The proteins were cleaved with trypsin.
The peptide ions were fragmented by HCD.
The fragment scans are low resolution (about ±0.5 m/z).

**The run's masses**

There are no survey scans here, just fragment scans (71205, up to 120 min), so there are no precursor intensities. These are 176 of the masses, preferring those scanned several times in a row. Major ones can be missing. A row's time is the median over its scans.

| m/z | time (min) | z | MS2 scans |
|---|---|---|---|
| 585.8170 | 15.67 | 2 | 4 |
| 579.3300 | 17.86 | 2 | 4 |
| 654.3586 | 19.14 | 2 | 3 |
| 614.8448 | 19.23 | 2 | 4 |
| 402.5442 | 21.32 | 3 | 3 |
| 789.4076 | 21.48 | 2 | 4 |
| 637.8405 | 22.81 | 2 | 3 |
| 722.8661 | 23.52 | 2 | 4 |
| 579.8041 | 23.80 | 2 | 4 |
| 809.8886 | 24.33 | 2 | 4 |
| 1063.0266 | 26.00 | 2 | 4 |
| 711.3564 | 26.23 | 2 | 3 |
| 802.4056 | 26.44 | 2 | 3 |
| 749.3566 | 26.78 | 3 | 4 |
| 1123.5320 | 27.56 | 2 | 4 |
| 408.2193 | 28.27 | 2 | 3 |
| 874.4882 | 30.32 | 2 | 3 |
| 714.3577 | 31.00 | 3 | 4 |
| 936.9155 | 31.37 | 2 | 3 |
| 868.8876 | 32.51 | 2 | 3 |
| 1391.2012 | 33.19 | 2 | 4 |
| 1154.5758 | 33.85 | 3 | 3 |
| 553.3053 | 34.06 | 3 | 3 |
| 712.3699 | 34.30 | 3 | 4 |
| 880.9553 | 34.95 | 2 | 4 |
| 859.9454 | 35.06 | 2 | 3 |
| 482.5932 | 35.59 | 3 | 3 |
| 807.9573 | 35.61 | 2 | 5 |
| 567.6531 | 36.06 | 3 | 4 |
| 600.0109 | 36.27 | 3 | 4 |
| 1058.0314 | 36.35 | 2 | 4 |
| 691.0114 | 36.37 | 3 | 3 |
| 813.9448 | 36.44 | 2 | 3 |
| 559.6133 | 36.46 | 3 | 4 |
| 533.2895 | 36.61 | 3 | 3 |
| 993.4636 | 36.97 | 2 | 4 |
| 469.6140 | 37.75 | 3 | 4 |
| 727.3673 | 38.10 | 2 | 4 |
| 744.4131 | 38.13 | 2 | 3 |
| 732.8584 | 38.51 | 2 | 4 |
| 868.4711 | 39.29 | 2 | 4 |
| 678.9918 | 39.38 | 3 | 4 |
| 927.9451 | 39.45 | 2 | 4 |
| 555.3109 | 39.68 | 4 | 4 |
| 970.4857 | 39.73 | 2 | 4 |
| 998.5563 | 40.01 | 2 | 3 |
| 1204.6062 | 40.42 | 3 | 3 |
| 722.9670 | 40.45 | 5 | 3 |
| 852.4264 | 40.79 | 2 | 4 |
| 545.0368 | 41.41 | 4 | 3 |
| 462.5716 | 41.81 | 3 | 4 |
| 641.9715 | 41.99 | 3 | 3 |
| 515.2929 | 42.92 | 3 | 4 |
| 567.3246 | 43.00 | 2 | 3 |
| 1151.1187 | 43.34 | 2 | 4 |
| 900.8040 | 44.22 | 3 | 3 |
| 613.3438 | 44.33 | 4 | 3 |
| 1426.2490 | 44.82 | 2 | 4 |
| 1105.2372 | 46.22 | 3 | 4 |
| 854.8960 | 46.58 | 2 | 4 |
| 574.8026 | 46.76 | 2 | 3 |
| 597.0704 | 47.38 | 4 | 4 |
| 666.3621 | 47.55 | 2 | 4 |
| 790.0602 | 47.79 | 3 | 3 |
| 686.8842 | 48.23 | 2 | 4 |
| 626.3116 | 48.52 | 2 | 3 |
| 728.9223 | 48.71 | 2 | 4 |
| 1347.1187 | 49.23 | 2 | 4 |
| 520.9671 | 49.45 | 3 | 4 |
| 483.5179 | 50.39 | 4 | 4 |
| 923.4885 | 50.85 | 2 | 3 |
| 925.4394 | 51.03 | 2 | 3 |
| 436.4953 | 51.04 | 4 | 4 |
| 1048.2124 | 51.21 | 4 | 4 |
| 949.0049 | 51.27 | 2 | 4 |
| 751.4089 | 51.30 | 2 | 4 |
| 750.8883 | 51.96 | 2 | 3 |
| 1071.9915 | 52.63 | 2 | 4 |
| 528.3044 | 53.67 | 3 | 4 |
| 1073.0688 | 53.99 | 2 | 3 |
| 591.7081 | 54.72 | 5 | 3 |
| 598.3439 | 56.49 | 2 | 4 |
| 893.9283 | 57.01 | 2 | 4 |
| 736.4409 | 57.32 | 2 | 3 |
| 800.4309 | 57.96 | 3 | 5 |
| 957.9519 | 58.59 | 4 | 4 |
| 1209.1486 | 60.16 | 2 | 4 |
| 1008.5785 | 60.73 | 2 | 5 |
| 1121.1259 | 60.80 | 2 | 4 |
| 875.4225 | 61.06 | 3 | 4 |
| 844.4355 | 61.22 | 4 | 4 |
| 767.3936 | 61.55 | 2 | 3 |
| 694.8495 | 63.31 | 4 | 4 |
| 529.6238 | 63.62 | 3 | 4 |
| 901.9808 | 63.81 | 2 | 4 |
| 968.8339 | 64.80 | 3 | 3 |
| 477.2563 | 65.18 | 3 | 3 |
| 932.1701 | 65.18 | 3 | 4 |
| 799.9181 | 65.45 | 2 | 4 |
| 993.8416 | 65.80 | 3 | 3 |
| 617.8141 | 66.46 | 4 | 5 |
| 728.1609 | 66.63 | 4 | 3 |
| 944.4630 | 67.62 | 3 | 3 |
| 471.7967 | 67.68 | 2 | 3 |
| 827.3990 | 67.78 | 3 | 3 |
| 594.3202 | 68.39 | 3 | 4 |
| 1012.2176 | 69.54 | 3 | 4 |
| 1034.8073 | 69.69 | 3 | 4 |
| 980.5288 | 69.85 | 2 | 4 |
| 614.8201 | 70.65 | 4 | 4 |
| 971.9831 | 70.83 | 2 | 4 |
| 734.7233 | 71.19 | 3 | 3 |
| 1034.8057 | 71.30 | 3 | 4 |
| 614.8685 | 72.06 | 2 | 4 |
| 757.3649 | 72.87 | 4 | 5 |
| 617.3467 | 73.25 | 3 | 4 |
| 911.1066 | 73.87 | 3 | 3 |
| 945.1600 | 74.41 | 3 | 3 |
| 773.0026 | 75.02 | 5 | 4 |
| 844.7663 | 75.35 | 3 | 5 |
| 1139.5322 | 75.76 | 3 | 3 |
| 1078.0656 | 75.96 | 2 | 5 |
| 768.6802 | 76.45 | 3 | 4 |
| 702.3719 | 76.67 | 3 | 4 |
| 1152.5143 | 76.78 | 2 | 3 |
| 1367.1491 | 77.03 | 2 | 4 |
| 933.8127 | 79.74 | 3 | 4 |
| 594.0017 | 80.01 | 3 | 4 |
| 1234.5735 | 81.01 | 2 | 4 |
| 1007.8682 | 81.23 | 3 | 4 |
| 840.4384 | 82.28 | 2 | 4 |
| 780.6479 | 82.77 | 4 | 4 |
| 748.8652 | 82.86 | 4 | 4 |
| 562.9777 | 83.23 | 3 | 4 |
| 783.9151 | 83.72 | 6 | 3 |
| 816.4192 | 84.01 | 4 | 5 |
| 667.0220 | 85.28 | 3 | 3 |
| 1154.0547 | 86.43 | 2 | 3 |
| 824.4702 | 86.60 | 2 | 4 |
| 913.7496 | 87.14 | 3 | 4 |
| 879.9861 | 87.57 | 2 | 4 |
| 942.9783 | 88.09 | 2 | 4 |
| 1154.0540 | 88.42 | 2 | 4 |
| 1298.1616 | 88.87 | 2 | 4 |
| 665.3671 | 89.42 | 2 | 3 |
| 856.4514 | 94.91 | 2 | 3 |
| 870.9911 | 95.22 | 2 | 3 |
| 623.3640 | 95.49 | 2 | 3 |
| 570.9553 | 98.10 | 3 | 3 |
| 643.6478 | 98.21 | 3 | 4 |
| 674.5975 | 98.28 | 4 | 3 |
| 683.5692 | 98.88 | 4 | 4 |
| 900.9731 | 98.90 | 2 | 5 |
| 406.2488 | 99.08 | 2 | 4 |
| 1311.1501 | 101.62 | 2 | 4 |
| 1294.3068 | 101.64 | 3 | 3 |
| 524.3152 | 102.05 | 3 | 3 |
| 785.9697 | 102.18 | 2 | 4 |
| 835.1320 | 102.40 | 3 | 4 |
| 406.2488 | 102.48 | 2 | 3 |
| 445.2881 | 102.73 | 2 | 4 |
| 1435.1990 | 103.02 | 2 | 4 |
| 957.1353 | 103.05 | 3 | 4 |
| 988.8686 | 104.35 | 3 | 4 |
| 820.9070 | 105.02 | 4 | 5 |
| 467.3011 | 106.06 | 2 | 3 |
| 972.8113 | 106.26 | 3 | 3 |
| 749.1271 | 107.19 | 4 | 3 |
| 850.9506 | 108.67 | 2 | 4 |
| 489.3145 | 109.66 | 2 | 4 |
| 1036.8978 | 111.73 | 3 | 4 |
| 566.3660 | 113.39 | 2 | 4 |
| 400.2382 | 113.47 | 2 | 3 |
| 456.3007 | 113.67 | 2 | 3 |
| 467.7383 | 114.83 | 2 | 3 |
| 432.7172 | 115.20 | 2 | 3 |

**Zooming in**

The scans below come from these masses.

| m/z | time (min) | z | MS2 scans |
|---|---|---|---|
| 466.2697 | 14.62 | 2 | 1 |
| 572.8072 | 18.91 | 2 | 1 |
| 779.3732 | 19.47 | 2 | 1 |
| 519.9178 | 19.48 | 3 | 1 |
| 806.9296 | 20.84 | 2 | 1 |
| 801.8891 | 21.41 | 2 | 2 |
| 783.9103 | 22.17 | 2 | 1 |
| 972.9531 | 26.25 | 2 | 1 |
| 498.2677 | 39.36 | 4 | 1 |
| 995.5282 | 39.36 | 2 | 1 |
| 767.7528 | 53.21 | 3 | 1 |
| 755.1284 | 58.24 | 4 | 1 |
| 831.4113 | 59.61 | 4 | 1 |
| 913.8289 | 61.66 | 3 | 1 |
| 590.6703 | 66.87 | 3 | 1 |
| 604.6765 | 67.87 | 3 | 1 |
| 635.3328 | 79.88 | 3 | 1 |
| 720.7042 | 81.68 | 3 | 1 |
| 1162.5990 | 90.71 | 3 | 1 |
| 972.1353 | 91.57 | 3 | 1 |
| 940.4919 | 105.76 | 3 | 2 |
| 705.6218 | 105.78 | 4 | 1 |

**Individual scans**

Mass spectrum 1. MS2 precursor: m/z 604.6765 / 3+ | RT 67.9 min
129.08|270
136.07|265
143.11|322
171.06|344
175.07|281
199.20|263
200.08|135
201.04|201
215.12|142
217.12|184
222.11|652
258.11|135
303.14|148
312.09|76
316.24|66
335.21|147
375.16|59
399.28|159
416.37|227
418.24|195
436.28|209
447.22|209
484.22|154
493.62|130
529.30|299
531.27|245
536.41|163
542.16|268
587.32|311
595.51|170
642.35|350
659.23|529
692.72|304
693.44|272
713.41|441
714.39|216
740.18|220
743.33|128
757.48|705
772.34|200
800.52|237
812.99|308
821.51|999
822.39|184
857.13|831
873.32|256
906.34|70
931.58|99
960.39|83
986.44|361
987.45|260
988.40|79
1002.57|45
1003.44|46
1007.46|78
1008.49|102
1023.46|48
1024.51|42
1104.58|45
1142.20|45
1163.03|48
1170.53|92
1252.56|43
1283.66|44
Ranking: unknown

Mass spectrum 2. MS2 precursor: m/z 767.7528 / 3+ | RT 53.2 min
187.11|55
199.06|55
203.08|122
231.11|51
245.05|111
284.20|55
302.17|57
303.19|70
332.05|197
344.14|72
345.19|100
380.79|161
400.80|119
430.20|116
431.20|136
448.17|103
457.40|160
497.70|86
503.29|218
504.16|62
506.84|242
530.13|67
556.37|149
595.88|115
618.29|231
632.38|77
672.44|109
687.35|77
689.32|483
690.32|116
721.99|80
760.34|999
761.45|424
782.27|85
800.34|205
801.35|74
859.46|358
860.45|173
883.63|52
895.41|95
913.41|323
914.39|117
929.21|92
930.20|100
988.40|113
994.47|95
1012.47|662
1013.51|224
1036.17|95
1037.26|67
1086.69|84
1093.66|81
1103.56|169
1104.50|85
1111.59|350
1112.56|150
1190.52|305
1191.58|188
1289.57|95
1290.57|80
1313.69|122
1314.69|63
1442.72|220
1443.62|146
Ranking:
#1 ETNVSRIIVVSDEVAADTVRK [0.99]
Fragment assignments: 203.08 a2; 231.11 b2; 303.19 y2; 344.14 b6^2+; 345.19 y6^2+ or b3; 380.79 y7^2+; 400.80 b7^2+; 430.20 y8^2+; 457.40 b8^2+; 503.29 y4; 504.16 y4 M+1; 506.84 b9^2+; 556.37 b10^2+; 595.88 y11^2+; 618.29 y5; 687.35 b6; 689.32 y6; 690.32 y6 M+1; 721.99 b13^2+; 760.34 y7; 761.45 y7 M+1; 782.27 b7-18; 800.34 b7; 801.35 b7 M+1; 859.46 y8; 860.45 y8 M+1; 895.41 b8-18; 913.41 b8; 914.39 b8 M+1; 988.40 y9; 994.47 b9-18; 1012.47 b9; 1013.51 b9 M+1; 1036.17 y19^2+; 1086.69 y20^2+; 1103.56 y10; 1104.50 y10 M+1; 1111.59 b10; 1112.56 b10 M+1; 1190.52 y11; 1191.58 y11 M+1; 1289.57 y12; 1290.57 y12 M+1; 1313.69 b12; 1314.69 b12 M+1; 1442.72 b13; 1443.62 b13 M+1

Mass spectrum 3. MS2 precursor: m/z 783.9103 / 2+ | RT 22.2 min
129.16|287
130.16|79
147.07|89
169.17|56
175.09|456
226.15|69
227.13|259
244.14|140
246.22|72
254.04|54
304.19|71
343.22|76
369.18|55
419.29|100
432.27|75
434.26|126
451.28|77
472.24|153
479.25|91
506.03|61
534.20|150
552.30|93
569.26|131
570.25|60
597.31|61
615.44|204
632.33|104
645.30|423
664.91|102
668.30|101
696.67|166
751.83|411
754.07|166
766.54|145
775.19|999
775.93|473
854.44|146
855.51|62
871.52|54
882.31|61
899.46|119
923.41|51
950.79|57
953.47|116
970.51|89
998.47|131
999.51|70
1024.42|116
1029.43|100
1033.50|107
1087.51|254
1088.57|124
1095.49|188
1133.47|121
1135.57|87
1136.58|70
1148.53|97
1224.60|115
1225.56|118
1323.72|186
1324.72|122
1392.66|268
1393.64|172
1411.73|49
Ranking:
#1 SRVEAAVWVHQER [0.99]
Fragment assignments: 175.09 y1; 226.15 b2-18; 227.13 b2-17; 244.14 b2; 304.19 y2; 343.22 b3; 432.27 y3; 472.24 b4; 552.30 y4-17; 569.26 y4; 570.25 y4 M+1; 597.31 b6-17; 632.33 b11^2+; 668.30 y5; 775.19 parent-18^2+; 854.44 y6; 855.51 y6 M+1; 871.52 a8; 882.31 b8-17; 899.46 b8; 953.47 y7; 970.51 a9; 998.47 b9; 999.51 b9 M+1; 1024.42 y8; 1095.49 y9; 1135.57 b10; 1136.58 b10 M+1; 1224.60 y10; 1323.72 y11; 1324.72 y11 M+1; 1392.66 b12; 1393.64 b12 M+1

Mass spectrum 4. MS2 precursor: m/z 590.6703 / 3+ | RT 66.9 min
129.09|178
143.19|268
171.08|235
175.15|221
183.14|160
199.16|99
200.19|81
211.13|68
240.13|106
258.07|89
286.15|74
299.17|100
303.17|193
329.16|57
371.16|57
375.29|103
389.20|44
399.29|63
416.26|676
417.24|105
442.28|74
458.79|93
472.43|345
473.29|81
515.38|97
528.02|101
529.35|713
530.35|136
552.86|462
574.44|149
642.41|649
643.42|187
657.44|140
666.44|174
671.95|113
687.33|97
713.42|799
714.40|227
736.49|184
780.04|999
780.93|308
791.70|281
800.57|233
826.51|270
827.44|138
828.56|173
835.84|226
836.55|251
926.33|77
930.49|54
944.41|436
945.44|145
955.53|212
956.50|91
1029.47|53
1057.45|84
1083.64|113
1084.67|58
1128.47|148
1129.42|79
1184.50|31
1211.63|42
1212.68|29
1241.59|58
Ranking:
#1 VAQEMQKEIALILQR [0.50]
#2 VAQEMQKEIAIILQR [0.50]
Leucine and isoleucine cannot be told apart here.
Fragment assignments (best match): 171.08 b2; 175.15 y1; 286.15 y2-17; 299.17 b3; 303.17 y2; 416.26 y3; 417.24 y3 M+1; 472.43 b8^2+; 529.35 y4; 530.35 y4 M+1; 642.41 y5; 643.42 y5 M+1; 671.95 y11^2+; 687.33 b6; 713.42 y6; 714.40 y6 M+1; 736.49 y12^2+; 800.57 y13^2+; 826.51 y7; 827.44 y7 M+1; 835.84 y14^2+; 926.33 b8-18; 944.41 b8; 945.44 b8 M+1; 955.53 y8; 956.50 y8 M+1; 1057.45 b9; 1083.64 y9; 1084.67 y9 M+1; 1128.47 b10; 1129.42 b10 M+1; 1211.63 y10; 1212.68 y10 M+1; 1241.59 b11

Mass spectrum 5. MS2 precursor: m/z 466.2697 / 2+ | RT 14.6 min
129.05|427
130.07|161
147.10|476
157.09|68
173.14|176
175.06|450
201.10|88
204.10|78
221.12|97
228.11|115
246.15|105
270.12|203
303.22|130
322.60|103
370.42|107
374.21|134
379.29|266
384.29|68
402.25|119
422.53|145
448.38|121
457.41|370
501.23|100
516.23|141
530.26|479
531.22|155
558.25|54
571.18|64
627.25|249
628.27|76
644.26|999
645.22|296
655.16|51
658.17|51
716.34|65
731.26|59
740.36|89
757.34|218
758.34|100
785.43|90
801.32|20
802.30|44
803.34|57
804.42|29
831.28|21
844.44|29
Ranking:
#1 SSINGVARK [0.99]
Fragment assignments: 129.05 y1-18; 147.10 y1 or a2; 157.09 b2-18; 175.06 b2; 270.12 b3-18; 303.22 y2; 322.60 y6^2+; 374.21 y3; 379.29 y7^2+; 402.25 b4; 457.41 parent-18^2+; 530.26 y5; 531.22 y5 M+1; 558.25 b6; 644.26 y6; 645.22 y6 M+1; 757.34 y7; 758.34 y7 M+1; 785.43 b8; 844.44 y8

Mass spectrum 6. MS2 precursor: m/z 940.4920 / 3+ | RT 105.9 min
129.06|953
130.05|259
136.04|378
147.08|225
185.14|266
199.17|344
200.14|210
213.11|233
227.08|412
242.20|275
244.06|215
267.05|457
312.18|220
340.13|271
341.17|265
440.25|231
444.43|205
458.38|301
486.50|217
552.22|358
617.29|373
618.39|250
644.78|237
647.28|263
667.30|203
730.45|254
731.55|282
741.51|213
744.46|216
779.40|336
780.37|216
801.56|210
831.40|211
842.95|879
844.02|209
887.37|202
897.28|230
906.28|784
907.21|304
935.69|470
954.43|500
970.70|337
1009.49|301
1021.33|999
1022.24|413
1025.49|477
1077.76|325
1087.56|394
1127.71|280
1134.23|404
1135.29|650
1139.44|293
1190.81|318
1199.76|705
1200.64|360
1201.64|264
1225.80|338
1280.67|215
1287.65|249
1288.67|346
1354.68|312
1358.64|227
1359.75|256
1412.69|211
Ranking:
#1 MYKENITEPEILASLDELIGRWAK [0.99]
Fragment assignments: 129.06 y1-18; 136.04 imm Y; 147.08 y1; 267.05 a2; 552.22 b4; 617.29 y5; 730.45 y6; 731.55 b12^2+; 779.40 b6; 780.37 b6 M+1; 801.56 b14-18^2+; 906.28 y16^2+; 970.70 y17^2+; 1009.49 b8; 1021.33 y18^2+; 1077.76 y19^2+; 1087.56 y9; 1200.64 y10; 1201.64 y10 M+1; 1287.65 y11; 1358.64 y12

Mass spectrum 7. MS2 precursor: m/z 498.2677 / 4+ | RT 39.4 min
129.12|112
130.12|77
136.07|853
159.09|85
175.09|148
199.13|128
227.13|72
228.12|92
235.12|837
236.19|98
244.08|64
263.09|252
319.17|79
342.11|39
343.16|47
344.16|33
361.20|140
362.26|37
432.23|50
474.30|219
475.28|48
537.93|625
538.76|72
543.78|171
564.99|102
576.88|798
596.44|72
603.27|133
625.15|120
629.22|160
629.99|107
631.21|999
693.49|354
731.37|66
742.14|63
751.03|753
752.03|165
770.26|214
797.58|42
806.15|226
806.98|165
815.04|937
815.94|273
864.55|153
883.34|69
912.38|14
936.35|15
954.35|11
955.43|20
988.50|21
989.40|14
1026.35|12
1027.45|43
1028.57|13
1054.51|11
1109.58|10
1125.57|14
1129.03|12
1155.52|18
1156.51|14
Ranking:
#1 VYVQDKLREQGAELWR [0.99]
Fragment assignments: 136.07 imm Y; 159.09 imm W; 175.09 y1; 235.12 a2; 263.09 b2; 343.16 y2-18; 361.20 y2; 474.30 y3; 475.28 y3 M+1; 543.78 y13^3+; 576.88 y14^3+; 603.27 y4; 629.22 y10^2+; 631.21 y15^3+; 693.49 y11^2+; 731.37 y6; 751.03 y12^2+; 815.04 y13^2+; 864.55 y14^2+; 988.50 y8; 989.40 y8 M+1

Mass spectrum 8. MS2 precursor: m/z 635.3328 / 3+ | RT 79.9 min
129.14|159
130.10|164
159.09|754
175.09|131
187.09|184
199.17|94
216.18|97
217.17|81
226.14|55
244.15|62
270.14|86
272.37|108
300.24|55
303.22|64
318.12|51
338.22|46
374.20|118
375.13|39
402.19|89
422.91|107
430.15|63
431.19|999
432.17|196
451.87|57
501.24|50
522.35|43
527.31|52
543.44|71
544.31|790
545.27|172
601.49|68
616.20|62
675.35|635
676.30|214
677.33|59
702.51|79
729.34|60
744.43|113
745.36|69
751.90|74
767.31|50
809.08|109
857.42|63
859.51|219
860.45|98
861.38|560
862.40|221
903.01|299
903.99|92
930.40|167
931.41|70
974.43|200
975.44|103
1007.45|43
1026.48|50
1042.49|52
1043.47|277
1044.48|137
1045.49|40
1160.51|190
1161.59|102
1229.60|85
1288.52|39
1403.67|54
Ranking:
#1 VSTNVDKWLWMLGAQR [0.99]
Fragment assignments: 159.09 imm W; 175.09 y1; 187.09 b2; 216.18 y4^2+; 270.14 b3-18; 303.22 y2; 338.22 y6^2+; 374.20 y3; 375.13 y3 M+1; 402.19 b4; 431.19 y4; 432.17 y4 M+1; 501.24 b5; 522.35 b9^2+; 527.31 y5-17; 544.31 y5; 545.27 y5 M+1; 616.20 b6; 675.35 y6; 676.30 y6 M+1; 702.51 y11^2+; 744.43 b7; 745.36 b7 M+1; 751.90 y12^2+; 809.08 y13^2+; 859.51 y14^2+; 861.38 y7; 862.40 y7 M+1; 903.01 y15^2+; 930.40 b8; 931.41 b8 M+1; 974.43 y8; 975.44 y8 M+1; 1026.48 b9-17; 1043.47 b9; 1044.48 b9 M+1; 1160.51 y9; 1161.59 y9 M+1; 1229.60 b10; 1288.52 y10; 1403.67 y11

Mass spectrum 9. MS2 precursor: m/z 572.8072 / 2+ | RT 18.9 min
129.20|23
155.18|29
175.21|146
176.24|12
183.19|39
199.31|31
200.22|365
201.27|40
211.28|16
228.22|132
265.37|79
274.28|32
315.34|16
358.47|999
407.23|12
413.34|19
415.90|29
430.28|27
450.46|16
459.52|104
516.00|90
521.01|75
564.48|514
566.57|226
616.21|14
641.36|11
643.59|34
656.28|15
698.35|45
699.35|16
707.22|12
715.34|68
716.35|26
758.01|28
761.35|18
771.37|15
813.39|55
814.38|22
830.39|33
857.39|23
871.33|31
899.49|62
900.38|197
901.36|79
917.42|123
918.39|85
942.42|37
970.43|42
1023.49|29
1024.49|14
Ranking:
#1 NLSDGEVRVR [0.99]
Fragment assignments: 175.21 y1; 200.22 a2; 228.22 b2; 274.28 y2; 358.47 y6^2+; 415.90 y7^2+; 459.52 y8^2+; 516.00 y9^2+; 616.21 b6; 813.39 y7-17; 814.38 y7-17 M+1; 830.39 y7; 871.33 b8; 899.49 y8-18; 900.38 y8-17; 901.36 y8-17 M+1; 917.42 y8; 918.39 y8 M+1; 942.42 a9; 970.43 b9

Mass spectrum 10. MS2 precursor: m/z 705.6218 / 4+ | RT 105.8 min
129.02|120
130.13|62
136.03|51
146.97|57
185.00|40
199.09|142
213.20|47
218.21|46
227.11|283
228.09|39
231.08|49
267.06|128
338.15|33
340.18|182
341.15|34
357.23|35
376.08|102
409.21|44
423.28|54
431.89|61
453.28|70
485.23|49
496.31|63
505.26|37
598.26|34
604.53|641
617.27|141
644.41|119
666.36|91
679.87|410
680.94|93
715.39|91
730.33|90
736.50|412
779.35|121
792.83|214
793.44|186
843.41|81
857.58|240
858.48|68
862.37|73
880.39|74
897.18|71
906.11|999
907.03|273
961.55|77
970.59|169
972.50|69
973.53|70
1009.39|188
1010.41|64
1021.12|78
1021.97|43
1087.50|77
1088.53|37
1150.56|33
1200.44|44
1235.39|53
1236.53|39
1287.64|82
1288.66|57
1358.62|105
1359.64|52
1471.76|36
The same neutral mass as scan 6, in a different charge state and at about the same time. Recurring here: scan 6's y5, y6, y9, y11, y12, y16^2+, y17^2+ and y18^2+.
Ranking:
#1 MYKENITEPEILASLDELIGRWAK [0.99]
Fragment assignments: 129.02 y1-18; 136.03 imm Y; 146.97 y1; 218.21 y2; 267.06 a2; 423.28 b3; 505.26 b8^2+; 604.53 y16^3+; 617.27 y5; 644.41 y11^2+; 666.36 b5; 679.87 y12^2+; 730.33 y6; 736.50 y13^2+; 779.35 b6; 792.83 y14^2+; 843.41 y7; 857.58 y15^2+; 862.37 b7-18; 880.39 b7; 906.11 y16^2+; 961.55 y17-18^2+; 970.59 y17^2+; 972.50 y8; 1009.39 b8; 1010.41 b8 M+1; 1021.12 y18^2+; 1087.50 y9; 1235.39 b10; 1236.53 b10 M+1; 1287.64 y11; 1288.66 y11 M+1; 1358.62 y12; 1359.64 y12 M+1; 1471.76 y13

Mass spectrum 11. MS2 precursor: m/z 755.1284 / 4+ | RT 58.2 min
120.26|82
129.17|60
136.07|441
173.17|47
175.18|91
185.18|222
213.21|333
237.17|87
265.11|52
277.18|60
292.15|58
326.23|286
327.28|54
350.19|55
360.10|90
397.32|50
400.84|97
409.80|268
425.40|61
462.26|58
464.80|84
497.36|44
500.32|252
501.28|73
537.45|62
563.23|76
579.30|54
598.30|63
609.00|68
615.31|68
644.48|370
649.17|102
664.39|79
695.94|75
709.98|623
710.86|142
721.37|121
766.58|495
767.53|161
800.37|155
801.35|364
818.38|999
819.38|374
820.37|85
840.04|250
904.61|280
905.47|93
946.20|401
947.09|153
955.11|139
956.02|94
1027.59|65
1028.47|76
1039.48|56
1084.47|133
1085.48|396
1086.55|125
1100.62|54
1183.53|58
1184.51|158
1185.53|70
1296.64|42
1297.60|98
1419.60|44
Ranking:
#1 LVHNGNPNRTLAMIFETYQPGTTTGER [0.99]
Fragment assignments: 120.26 imm F; 136.07 imm Y; 175.18 y1; 185.18 a2; 213.21 b2; 350.19 b3; 409.80 y8^2+; 462.26 y4; 563.23 y5; 609.00 b11^2+; 644.48 b12^2+; 664.39 y6; 709.98 b13^2+; 721.37 y7; 766.58 b14^2+; 800.37 y14^2+ or y8-18; 801.35 y8-17; 818.38 y8; 819.38 y8 M+1; 840.04 b15^2+; 904.61 b16^2+; 946.20 y9 or b17-18^2+; 955.11 b17^2+; 1027.59 b18-18^2+; 1085.48 b10-18; 1100.62 b19^2+

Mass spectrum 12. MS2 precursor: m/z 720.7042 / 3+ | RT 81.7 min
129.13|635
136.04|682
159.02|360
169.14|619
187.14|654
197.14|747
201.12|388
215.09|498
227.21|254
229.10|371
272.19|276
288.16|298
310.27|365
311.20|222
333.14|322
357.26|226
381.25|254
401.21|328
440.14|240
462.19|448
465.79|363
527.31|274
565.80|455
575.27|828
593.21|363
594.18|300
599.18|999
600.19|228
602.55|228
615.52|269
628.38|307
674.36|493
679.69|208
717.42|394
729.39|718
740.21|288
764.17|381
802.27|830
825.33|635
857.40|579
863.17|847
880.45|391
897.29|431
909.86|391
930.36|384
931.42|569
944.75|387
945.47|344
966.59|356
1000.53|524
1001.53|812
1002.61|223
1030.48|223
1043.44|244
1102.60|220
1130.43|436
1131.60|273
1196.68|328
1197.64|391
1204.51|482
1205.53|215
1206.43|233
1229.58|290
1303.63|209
Ranking:
#1 TGLEAERLMEVEQVLESAR [0.99]
Fragment assignments: 159.02 b2; 272.19 b3; 288.16 y5^2+; 333.14 y3; 401.21 b4; 462.19 y4; 565.80 b10^2+; 575.27 y5; 615.52 b11^2+; 674.36 y6; 679.69 b12^2+; 802.27 y7; 880.45 y15^2+; 931.42 y8; 944.75 y16^2+; 1001.53 y17^2+ or b9; 1030.48 y9; 1130.43 b10; 1131.60 b10 M+1; 1229.58 b11

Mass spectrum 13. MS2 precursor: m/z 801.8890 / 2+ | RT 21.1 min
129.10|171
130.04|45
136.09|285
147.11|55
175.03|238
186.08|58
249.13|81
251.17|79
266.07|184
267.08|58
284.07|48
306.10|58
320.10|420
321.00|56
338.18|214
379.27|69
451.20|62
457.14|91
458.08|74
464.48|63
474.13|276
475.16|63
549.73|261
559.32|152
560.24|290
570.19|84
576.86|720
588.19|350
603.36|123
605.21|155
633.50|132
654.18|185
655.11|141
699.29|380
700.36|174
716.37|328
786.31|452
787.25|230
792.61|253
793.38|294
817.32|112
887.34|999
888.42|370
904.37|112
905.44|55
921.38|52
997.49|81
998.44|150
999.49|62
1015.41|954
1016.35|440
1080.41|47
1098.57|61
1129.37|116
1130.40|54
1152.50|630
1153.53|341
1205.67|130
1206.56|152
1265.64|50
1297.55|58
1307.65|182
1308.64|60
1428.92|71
Ranking:
#1 SSYLHQTSPQPAMR [0.99]
Fragment assignments: 136.09 imm Y; 147.11 a2; 175.03 b2 or y1; 306.10 y2; 320.10 b3-18; 338.18 b3; 451.20 b4; 457.14 y4-17; 474.13 y4; 475.16 y4 M+1; 560.24 a5; 570.19 b5-18; 576.86 y10^2+; 588.19 b5; 633.50 y11^2+; 699.29 y6; 700.36 y6 M+1; 716.37 b6; 786.31 y7; 787.25 y7 M+1; 792.61 parent-18^2+; 817.32 b7; 887.34 y8; 888.42 y8 M+1; 904.37 b8; 905.44 b8 M+1; 997.49 y9-18; 998.44 y9-17; 999.49 y9-17 M+1; 1015.41 y9; 1016.35 y9 M+1; 1129.37 b10; 1130.40 b10 M+1; 1152.50 y10; 1153.53 y10 M+1; 1265.64 y11; 1297.55 b12

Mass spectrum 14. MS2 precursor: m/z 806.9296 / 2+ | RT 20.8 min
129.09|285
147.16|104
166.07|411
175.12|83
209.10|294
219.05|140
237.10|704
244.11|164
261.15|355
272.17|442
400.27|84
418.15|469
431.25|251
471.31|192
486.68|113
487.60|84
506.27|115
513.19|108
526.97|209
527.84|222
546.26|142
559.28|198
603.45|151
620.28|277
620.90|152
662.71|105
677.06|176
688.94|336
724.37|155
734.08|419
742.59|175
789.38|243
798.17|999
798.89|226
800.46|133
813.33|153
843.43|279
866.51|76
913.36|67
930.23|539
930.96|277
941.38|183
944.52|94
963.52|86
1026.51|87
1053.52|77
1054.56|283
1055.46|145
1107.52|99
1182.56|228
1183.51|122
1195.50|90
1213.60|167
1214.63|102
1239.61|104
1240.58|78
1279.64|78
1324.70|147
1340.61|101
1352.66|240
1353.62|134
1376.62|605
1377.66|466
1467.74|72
Ranking:
#1 LNERHYGALQGLNK [0.99]
Fragment assignments: 129.09 y1-18; 147.16 y1; 244.11 y2-17; 261.15 y2; 431.25 y4; 471.31 b8^2+; 513.19 b4; 527.84 b9^2+; 559.28 y5; 677.06 b12^2+; 734.08 b13^2+; 798.17 parent-18^2+; 800.46 y8; 813.33 b6; 913.36 a8; 941.38 b8; 963.52 y9; 1026.51 a9; 1054.56 b9; 1055.46 b9 M+1; 1182.56 b10; 1183.51 b10 M+1; 1239.61 b11; 1240.58 b11 M+1; 1324.70 a12; 1352.66 b12; 1353.62 b12 M+1

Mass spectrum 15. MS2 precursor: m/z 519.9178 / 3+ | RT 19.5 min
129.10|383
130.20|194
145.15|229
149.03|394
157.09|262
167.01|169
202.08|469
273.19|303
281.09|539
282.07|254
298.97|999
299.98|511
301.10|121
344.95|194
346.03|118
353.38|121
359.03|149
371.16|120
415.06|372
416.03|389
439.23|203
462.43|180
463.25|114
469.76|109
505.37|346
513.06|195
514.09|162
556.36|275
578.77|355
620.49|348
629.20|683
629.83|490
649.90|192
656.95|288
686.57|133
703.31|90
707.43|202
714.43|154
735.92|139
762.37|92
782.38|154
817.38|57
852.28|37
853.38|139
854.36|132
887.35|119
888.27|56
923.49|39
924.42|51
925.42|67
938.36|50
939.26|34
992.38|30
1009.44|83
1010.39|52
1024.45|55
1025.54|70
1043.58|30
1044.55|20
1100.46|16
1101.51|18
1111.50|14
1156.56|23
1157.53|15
Ranking:
#1 SGGVTFAARPQDHSQ [0.99]
Fragment assignments: 129.10 y1-18; 145.15 b2; 202.08 b3; 371.16 y3; 469.76 y8^2+; 505.37 y9^2+; 578.77 y10^2+; 620.49 b7; 629.20 y11^2+; 707.43 y13^2+; 735.92 y14^2+; 938.36 y8; 939.26 y8 M+1; 1009.44 y9; 1010.39 y9 M+1; 1156.56 y10; 1157.53 y10 M+1

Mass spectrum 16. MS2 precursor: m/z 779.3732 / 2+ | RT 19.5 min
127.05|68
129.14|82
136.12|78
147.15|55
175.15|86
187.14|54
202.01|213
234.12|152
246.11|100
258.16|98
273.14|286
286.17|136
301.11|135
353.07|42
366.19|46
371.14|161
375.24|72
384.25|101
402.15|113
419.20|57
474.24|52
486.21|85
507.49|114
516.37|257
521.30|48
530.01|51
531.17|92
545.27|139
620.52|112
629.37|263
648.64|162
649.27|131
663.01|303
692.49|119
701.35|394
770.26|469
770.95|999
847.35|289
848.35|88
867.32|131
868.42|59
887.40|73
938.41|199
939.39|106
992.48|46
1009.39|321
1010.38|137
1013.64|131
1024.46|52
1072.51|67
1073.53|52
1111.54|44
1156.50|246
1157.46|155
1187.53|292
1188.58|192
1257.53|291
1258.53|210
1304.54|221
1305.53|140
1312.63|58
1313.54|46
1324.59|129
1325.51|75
The same neutral mass as scan 15, at another charge and at about the same time. The peaks in common include scan 15's b3, y3, y8, y9, y10 and y11^2+.
Ranking:
#1 SGGVTFAARPQDHSQ [0.99]
Fragment assignments: 127.05 b2-18; 147.15 y1; 202.01 b3; 234.12 y2; 273.14 a4; 301.11 b4; 353.07 y3-18; 371.14 y3; 384.25 b5-18; 402.15 b5; 486.21 y4; 521.30 a6; 531.17 b6-18; 629.37 y11^2+; 663.01 b13^2+; 770.26 parent-18^2+; 847.35 b9; 848.35 b9 M+1; 867.32 y7; 868.42 y7 M+1; 938.41 y8; 939.39 y8 M+1; 992.48 y9-17; 1009.39 y9; 1010.38 y9 M+1; 1072.51 b11; 1073.53 b11 M+1; 1156.50 y10; 1157.46 y10 M+1; 1187.53 b12; 1188.58 b12 M+1; 1257.53 y11; 1258.53 y11 M+1; 1324.59 b13; 1325.51 b13 M+1

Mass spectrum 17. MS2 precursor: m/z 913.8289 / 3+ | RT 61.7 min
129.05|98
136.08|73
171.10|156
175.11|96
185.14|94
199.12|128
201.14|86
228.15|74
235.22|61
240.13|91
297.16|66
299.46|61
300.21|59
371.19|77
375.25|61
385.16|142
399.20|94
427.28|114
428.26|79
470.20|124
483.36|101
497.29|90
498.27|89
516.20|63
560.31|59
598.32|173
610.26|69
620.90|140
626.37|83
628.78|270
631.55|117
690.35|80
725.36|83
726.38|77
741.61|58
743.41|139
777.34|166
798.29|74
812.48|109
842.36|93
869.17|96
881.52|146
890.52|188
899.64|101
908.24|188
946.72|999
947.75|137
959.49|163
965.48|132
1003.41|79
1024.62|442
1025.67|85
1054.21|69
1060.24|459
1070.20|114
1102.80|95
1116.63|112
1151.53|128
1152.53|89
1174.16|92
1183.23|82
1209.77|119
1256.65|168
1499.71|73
Ranking:
#1 RRQALVEQMQPGSAALIFAAPEVTR [0.90]
Fragment assignments: 129.05 a1; 175.11 y1; 375.25 y3; 427.28 b7^2+; 620.90 b10^2+ or y12-18^2+; 690.35 b19^3+; 725.36 y7-18; 743.41 y7; 777.34 b14^2+; 812.48 b15^2+; 869.17 b16^2+; 890.52 y8; 1003.41 y9; 1070.20 b20^2+; 1116.63 y10; 1174.16 b22-18^2+; 1183.23 b22^2+; 1499.71 y15

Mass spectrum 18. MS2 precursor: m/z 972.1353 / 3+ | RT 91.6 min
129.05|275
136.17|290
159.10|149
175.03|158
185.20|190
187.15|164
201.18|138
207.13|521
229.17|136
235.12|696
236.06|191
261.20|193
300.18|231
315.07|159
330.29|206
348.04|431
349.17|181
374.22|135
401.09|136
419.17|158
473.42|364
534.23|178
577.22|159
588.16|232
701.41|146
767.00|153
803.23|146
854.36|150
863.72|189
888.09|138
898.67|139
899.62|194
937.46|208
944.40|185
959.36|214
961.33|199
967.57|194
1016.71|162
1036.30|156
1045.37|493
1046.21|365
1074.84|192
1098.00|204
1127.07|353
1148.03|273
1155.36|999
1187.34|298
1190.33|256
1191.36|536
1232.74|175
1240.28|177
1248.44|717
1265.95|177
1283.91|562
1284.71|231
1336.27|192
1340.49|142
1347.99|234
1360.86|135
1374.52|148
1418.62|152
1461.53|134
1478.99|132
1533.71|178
Ranking:
#1 SFLADAGYGEQELDAN[Deamidated]SALMELDKGLR [0.90]
Fragment assignments: 136.17 imm Y; 175.03 y1; 207.13 a2; 235.12 b2; 348.04 b3; 401.09 b4-18; 419.17 b4; 473.42 y4; 534.23 b5; 577.22 a6; 588.16 y5; 701.41 y6; 854.36 a9; 944.40 y8-17; 961.33 y8; 1045.37 y19^2+; 1127.07 y20^2+; 1155.36 y21^2+; 1191.36 y22^2+; 1232.74 y11; 1248.44 y23^2+; 1283.91 y24^2+; 1340.49 y25^2+; 1418.62 y13; 1533.71 y14

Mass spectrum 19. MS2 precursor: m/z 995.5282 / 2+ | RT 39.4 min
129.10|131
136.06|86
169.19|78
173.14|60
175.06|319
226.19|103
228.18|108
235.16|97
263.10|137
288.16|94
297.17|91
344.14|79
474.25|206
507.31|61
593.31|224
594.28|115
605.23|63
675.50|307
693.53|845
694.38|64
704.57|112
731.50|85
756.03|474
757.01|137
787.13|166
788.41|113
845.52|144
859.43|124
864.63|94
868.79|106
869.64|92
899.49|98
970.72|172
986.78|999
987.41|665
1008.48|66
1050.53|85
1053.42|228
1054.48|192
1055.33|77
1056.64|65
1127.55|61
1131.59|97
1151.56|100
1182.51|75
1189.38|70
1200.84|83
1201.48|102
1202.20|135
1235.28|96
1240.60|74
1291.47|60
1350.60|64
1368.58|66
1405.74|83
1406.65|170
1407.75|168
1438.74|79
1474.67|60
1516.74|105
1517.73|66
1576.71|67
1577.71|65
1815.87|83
Same neutral mass as scan 7, at another charge and at about the same time. Recurring here: that scan's b2, y1, y3, y6, y11^2+ and y14^2+.
Ranking:
#1 VYVQDKLREQGAELWR [0.90]
Fragment assignments: 136.06 imm Y; 175.06 y1; 235.16 a2; 263.10 b2; 474.25 y3; 605.23 b5; 693.53 y11^2+; 731.50 y6; 859.43 y7; 864.63 y14^2+; 986.78 parent-18^2+; 987.41 parent-17^2+; 1127.55 y9-17; 1131.59 b9; 1240.60 y10-17; 1368.58 y11-17; 1516.74 b13; 1517.73 b13 M+1; 1815.87 b15

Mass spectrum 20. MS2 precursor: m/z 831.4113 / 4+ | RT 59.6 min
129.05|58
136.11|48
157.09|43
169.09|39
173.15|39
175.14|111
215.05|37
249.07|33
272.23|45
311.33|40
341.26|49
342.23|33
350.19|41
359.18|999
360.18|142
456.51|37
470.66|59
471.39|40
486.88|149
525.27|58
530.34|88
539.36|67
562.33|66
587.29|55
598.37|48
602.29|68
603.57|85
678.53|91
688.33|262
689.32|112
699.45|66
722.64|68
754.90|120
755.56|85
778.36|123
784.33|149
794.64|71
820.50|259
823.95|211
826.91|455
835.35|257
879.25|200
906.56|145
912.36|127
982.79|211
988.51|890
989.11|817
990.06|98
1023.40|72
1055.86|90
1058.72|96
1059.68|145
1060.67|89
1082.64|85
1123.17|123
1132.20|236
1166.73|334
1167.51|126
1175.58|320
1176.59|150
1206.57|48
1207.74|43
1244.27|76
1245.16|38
Ranking:
#1 RFEEHLQHEAEERLQTMVSHFTIDPSR [0.90]
Fragment assignments: 129.05 a1; 157.09 y1-18; 175.14 y1; 350.19 b5^2+; 359.18 y3; 360.18 y3 M+1; 470.66 b7^2+; 486.88 y8^2+; 530.34 y9^2+ or b8-18^2+; 539.36 b8^2+; 562.33 b4; 587.29 y5; 688.33 y6; 689.32 y6 M+1; 699.45 b5; 755.56 b18^3+; 784.33 a6 or b19^3+; 826.91 parent-18^4+; 835.35 y7; 879.25 b21^3+; 912.36 a7; 989.11 b24^3+; 1023.40 y17^2+; 1175.58 b19^2+; 1206.57 b9; 1207.74 b9 M+1

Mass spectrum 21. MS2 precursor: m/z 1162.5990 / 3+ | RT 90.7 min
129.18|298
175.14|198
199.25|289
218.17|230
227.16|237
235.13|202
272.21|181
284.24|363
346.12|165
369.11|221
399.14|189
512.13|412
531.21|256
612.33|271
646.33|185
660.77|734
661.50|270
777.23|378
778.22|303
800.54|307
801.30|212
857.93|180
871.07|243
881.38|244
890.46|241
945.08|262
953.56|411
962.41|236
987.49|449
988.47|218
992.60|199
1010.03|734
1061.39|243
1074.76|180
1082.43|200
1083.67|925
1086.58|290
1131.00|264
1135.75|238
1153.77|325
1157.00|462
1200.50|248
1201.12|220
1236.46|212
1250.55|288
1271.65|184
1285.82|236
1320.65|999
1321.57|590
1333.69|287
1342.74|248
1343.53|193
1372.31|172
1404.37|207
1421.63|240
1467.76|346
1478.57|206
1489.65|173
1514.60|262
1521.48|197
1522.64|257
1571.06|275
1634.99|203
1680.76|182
Ranking:
#1 KLFDRYYGEVAEEGTFLFPHVADTLGALQAK [0.99]
Fragment assignments: 218.17 y2; 346.12 y3; 612.33 y12^2+; 660.77 y13^2+; 871.07 b15-18^2+; 953.56 b16^2+; 987.49 y10; 988.47 y10 M+1; 1010.03 b17^2+; 1082.43 y29^3+; 1083.67 b18^2+; 1086.58 y11; 1200.50 b20^2+; 1250.55 y24^2+ or b21^2+; 1271.65 b10; 1285.82 b22^2+; 1320.65 y13; 1321.57 y13 M+1; 1342.74 b11; 1467.76 y14; 1478.57 b26^2+; 1514.60 b27^2+; 1571.06 b28^2+; 1634.99 b29^2+

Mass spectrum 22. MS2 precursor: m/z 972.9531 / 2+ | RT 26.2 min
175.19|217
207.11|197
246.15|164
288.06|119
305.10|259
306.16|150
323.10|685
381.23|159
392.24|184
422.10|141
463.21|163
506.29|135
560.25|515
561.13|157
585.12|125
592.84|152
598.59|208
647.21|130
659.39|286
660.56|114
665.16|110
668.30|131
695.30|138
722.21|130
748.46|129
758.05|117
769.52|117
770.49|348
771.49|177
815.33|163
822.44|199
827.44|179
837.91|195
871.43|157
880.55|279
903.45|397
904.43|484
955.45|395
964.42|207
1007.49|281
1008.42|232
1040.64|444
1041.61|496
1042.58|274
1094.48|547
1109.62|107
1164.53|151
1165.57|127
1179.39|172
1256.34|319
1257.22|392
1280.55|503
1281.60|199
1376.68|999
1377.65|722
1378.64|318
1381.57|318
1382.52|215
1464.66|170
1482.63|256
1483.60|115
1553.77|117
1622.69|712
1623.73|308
Ranking: unidentified

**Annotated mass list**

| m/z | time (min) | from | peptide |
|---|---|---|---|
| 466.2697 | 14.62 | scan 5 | SSINGVARK |
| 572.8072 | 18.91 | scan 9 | NLSDGEVRVR |
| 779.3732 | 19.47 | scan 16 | SGGVTFAARPQDHSQ |
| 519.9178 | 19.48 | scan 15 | SGGVTFAARPQDHSQ |
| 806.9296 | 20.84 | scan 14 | LNERHYGALQGLNK |
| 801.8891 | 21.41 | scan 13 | SSYLHQTSPQPAMR |
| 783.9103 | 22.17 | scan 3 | SRVEAAVWVHQER |
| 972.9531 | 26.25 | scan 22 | unassigned |
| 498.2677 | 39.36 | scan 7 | VYVQDKLREQGAELWR |
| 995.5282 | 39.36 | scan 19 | VYVQDKLREQGAELWR |
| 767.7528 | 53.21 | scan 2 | ETNVSRIIVVSDEVAADTVRK |
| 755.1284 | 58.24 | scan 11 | LVHNGNPNRTLAMIFETYQPGTTTGER |
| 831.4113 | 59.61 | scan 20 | RFEEHLQHEAEERLQTMVSHFTIDPSR |
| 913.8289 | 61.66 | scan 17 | RRQALVEQMQPGSAALIFAAPEVTR |
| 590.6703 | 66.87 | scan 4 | VAQEMQKEIALILQR (I or L uncertain) |
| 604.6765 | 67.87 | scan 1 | unassigned |
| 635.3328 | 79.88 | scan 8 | VSTNVDKWLWMLGAQR |
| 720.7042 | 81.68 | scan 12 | TGLEAERLMEVEQVLESAR |
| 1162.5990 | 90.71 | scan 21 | KLFDRYYGEVAEEGTFLFPHVADTLGALQAK |
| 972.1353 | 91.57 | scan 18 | SFLADAGYGEQELDAN[Deamidated]SALMELDKGLR |
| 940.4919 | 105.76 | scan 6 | MYKENITEPEILASLDELIGRWAK |
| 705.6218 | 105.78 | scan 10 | MYKENITEPEILASLDELIGRWAK |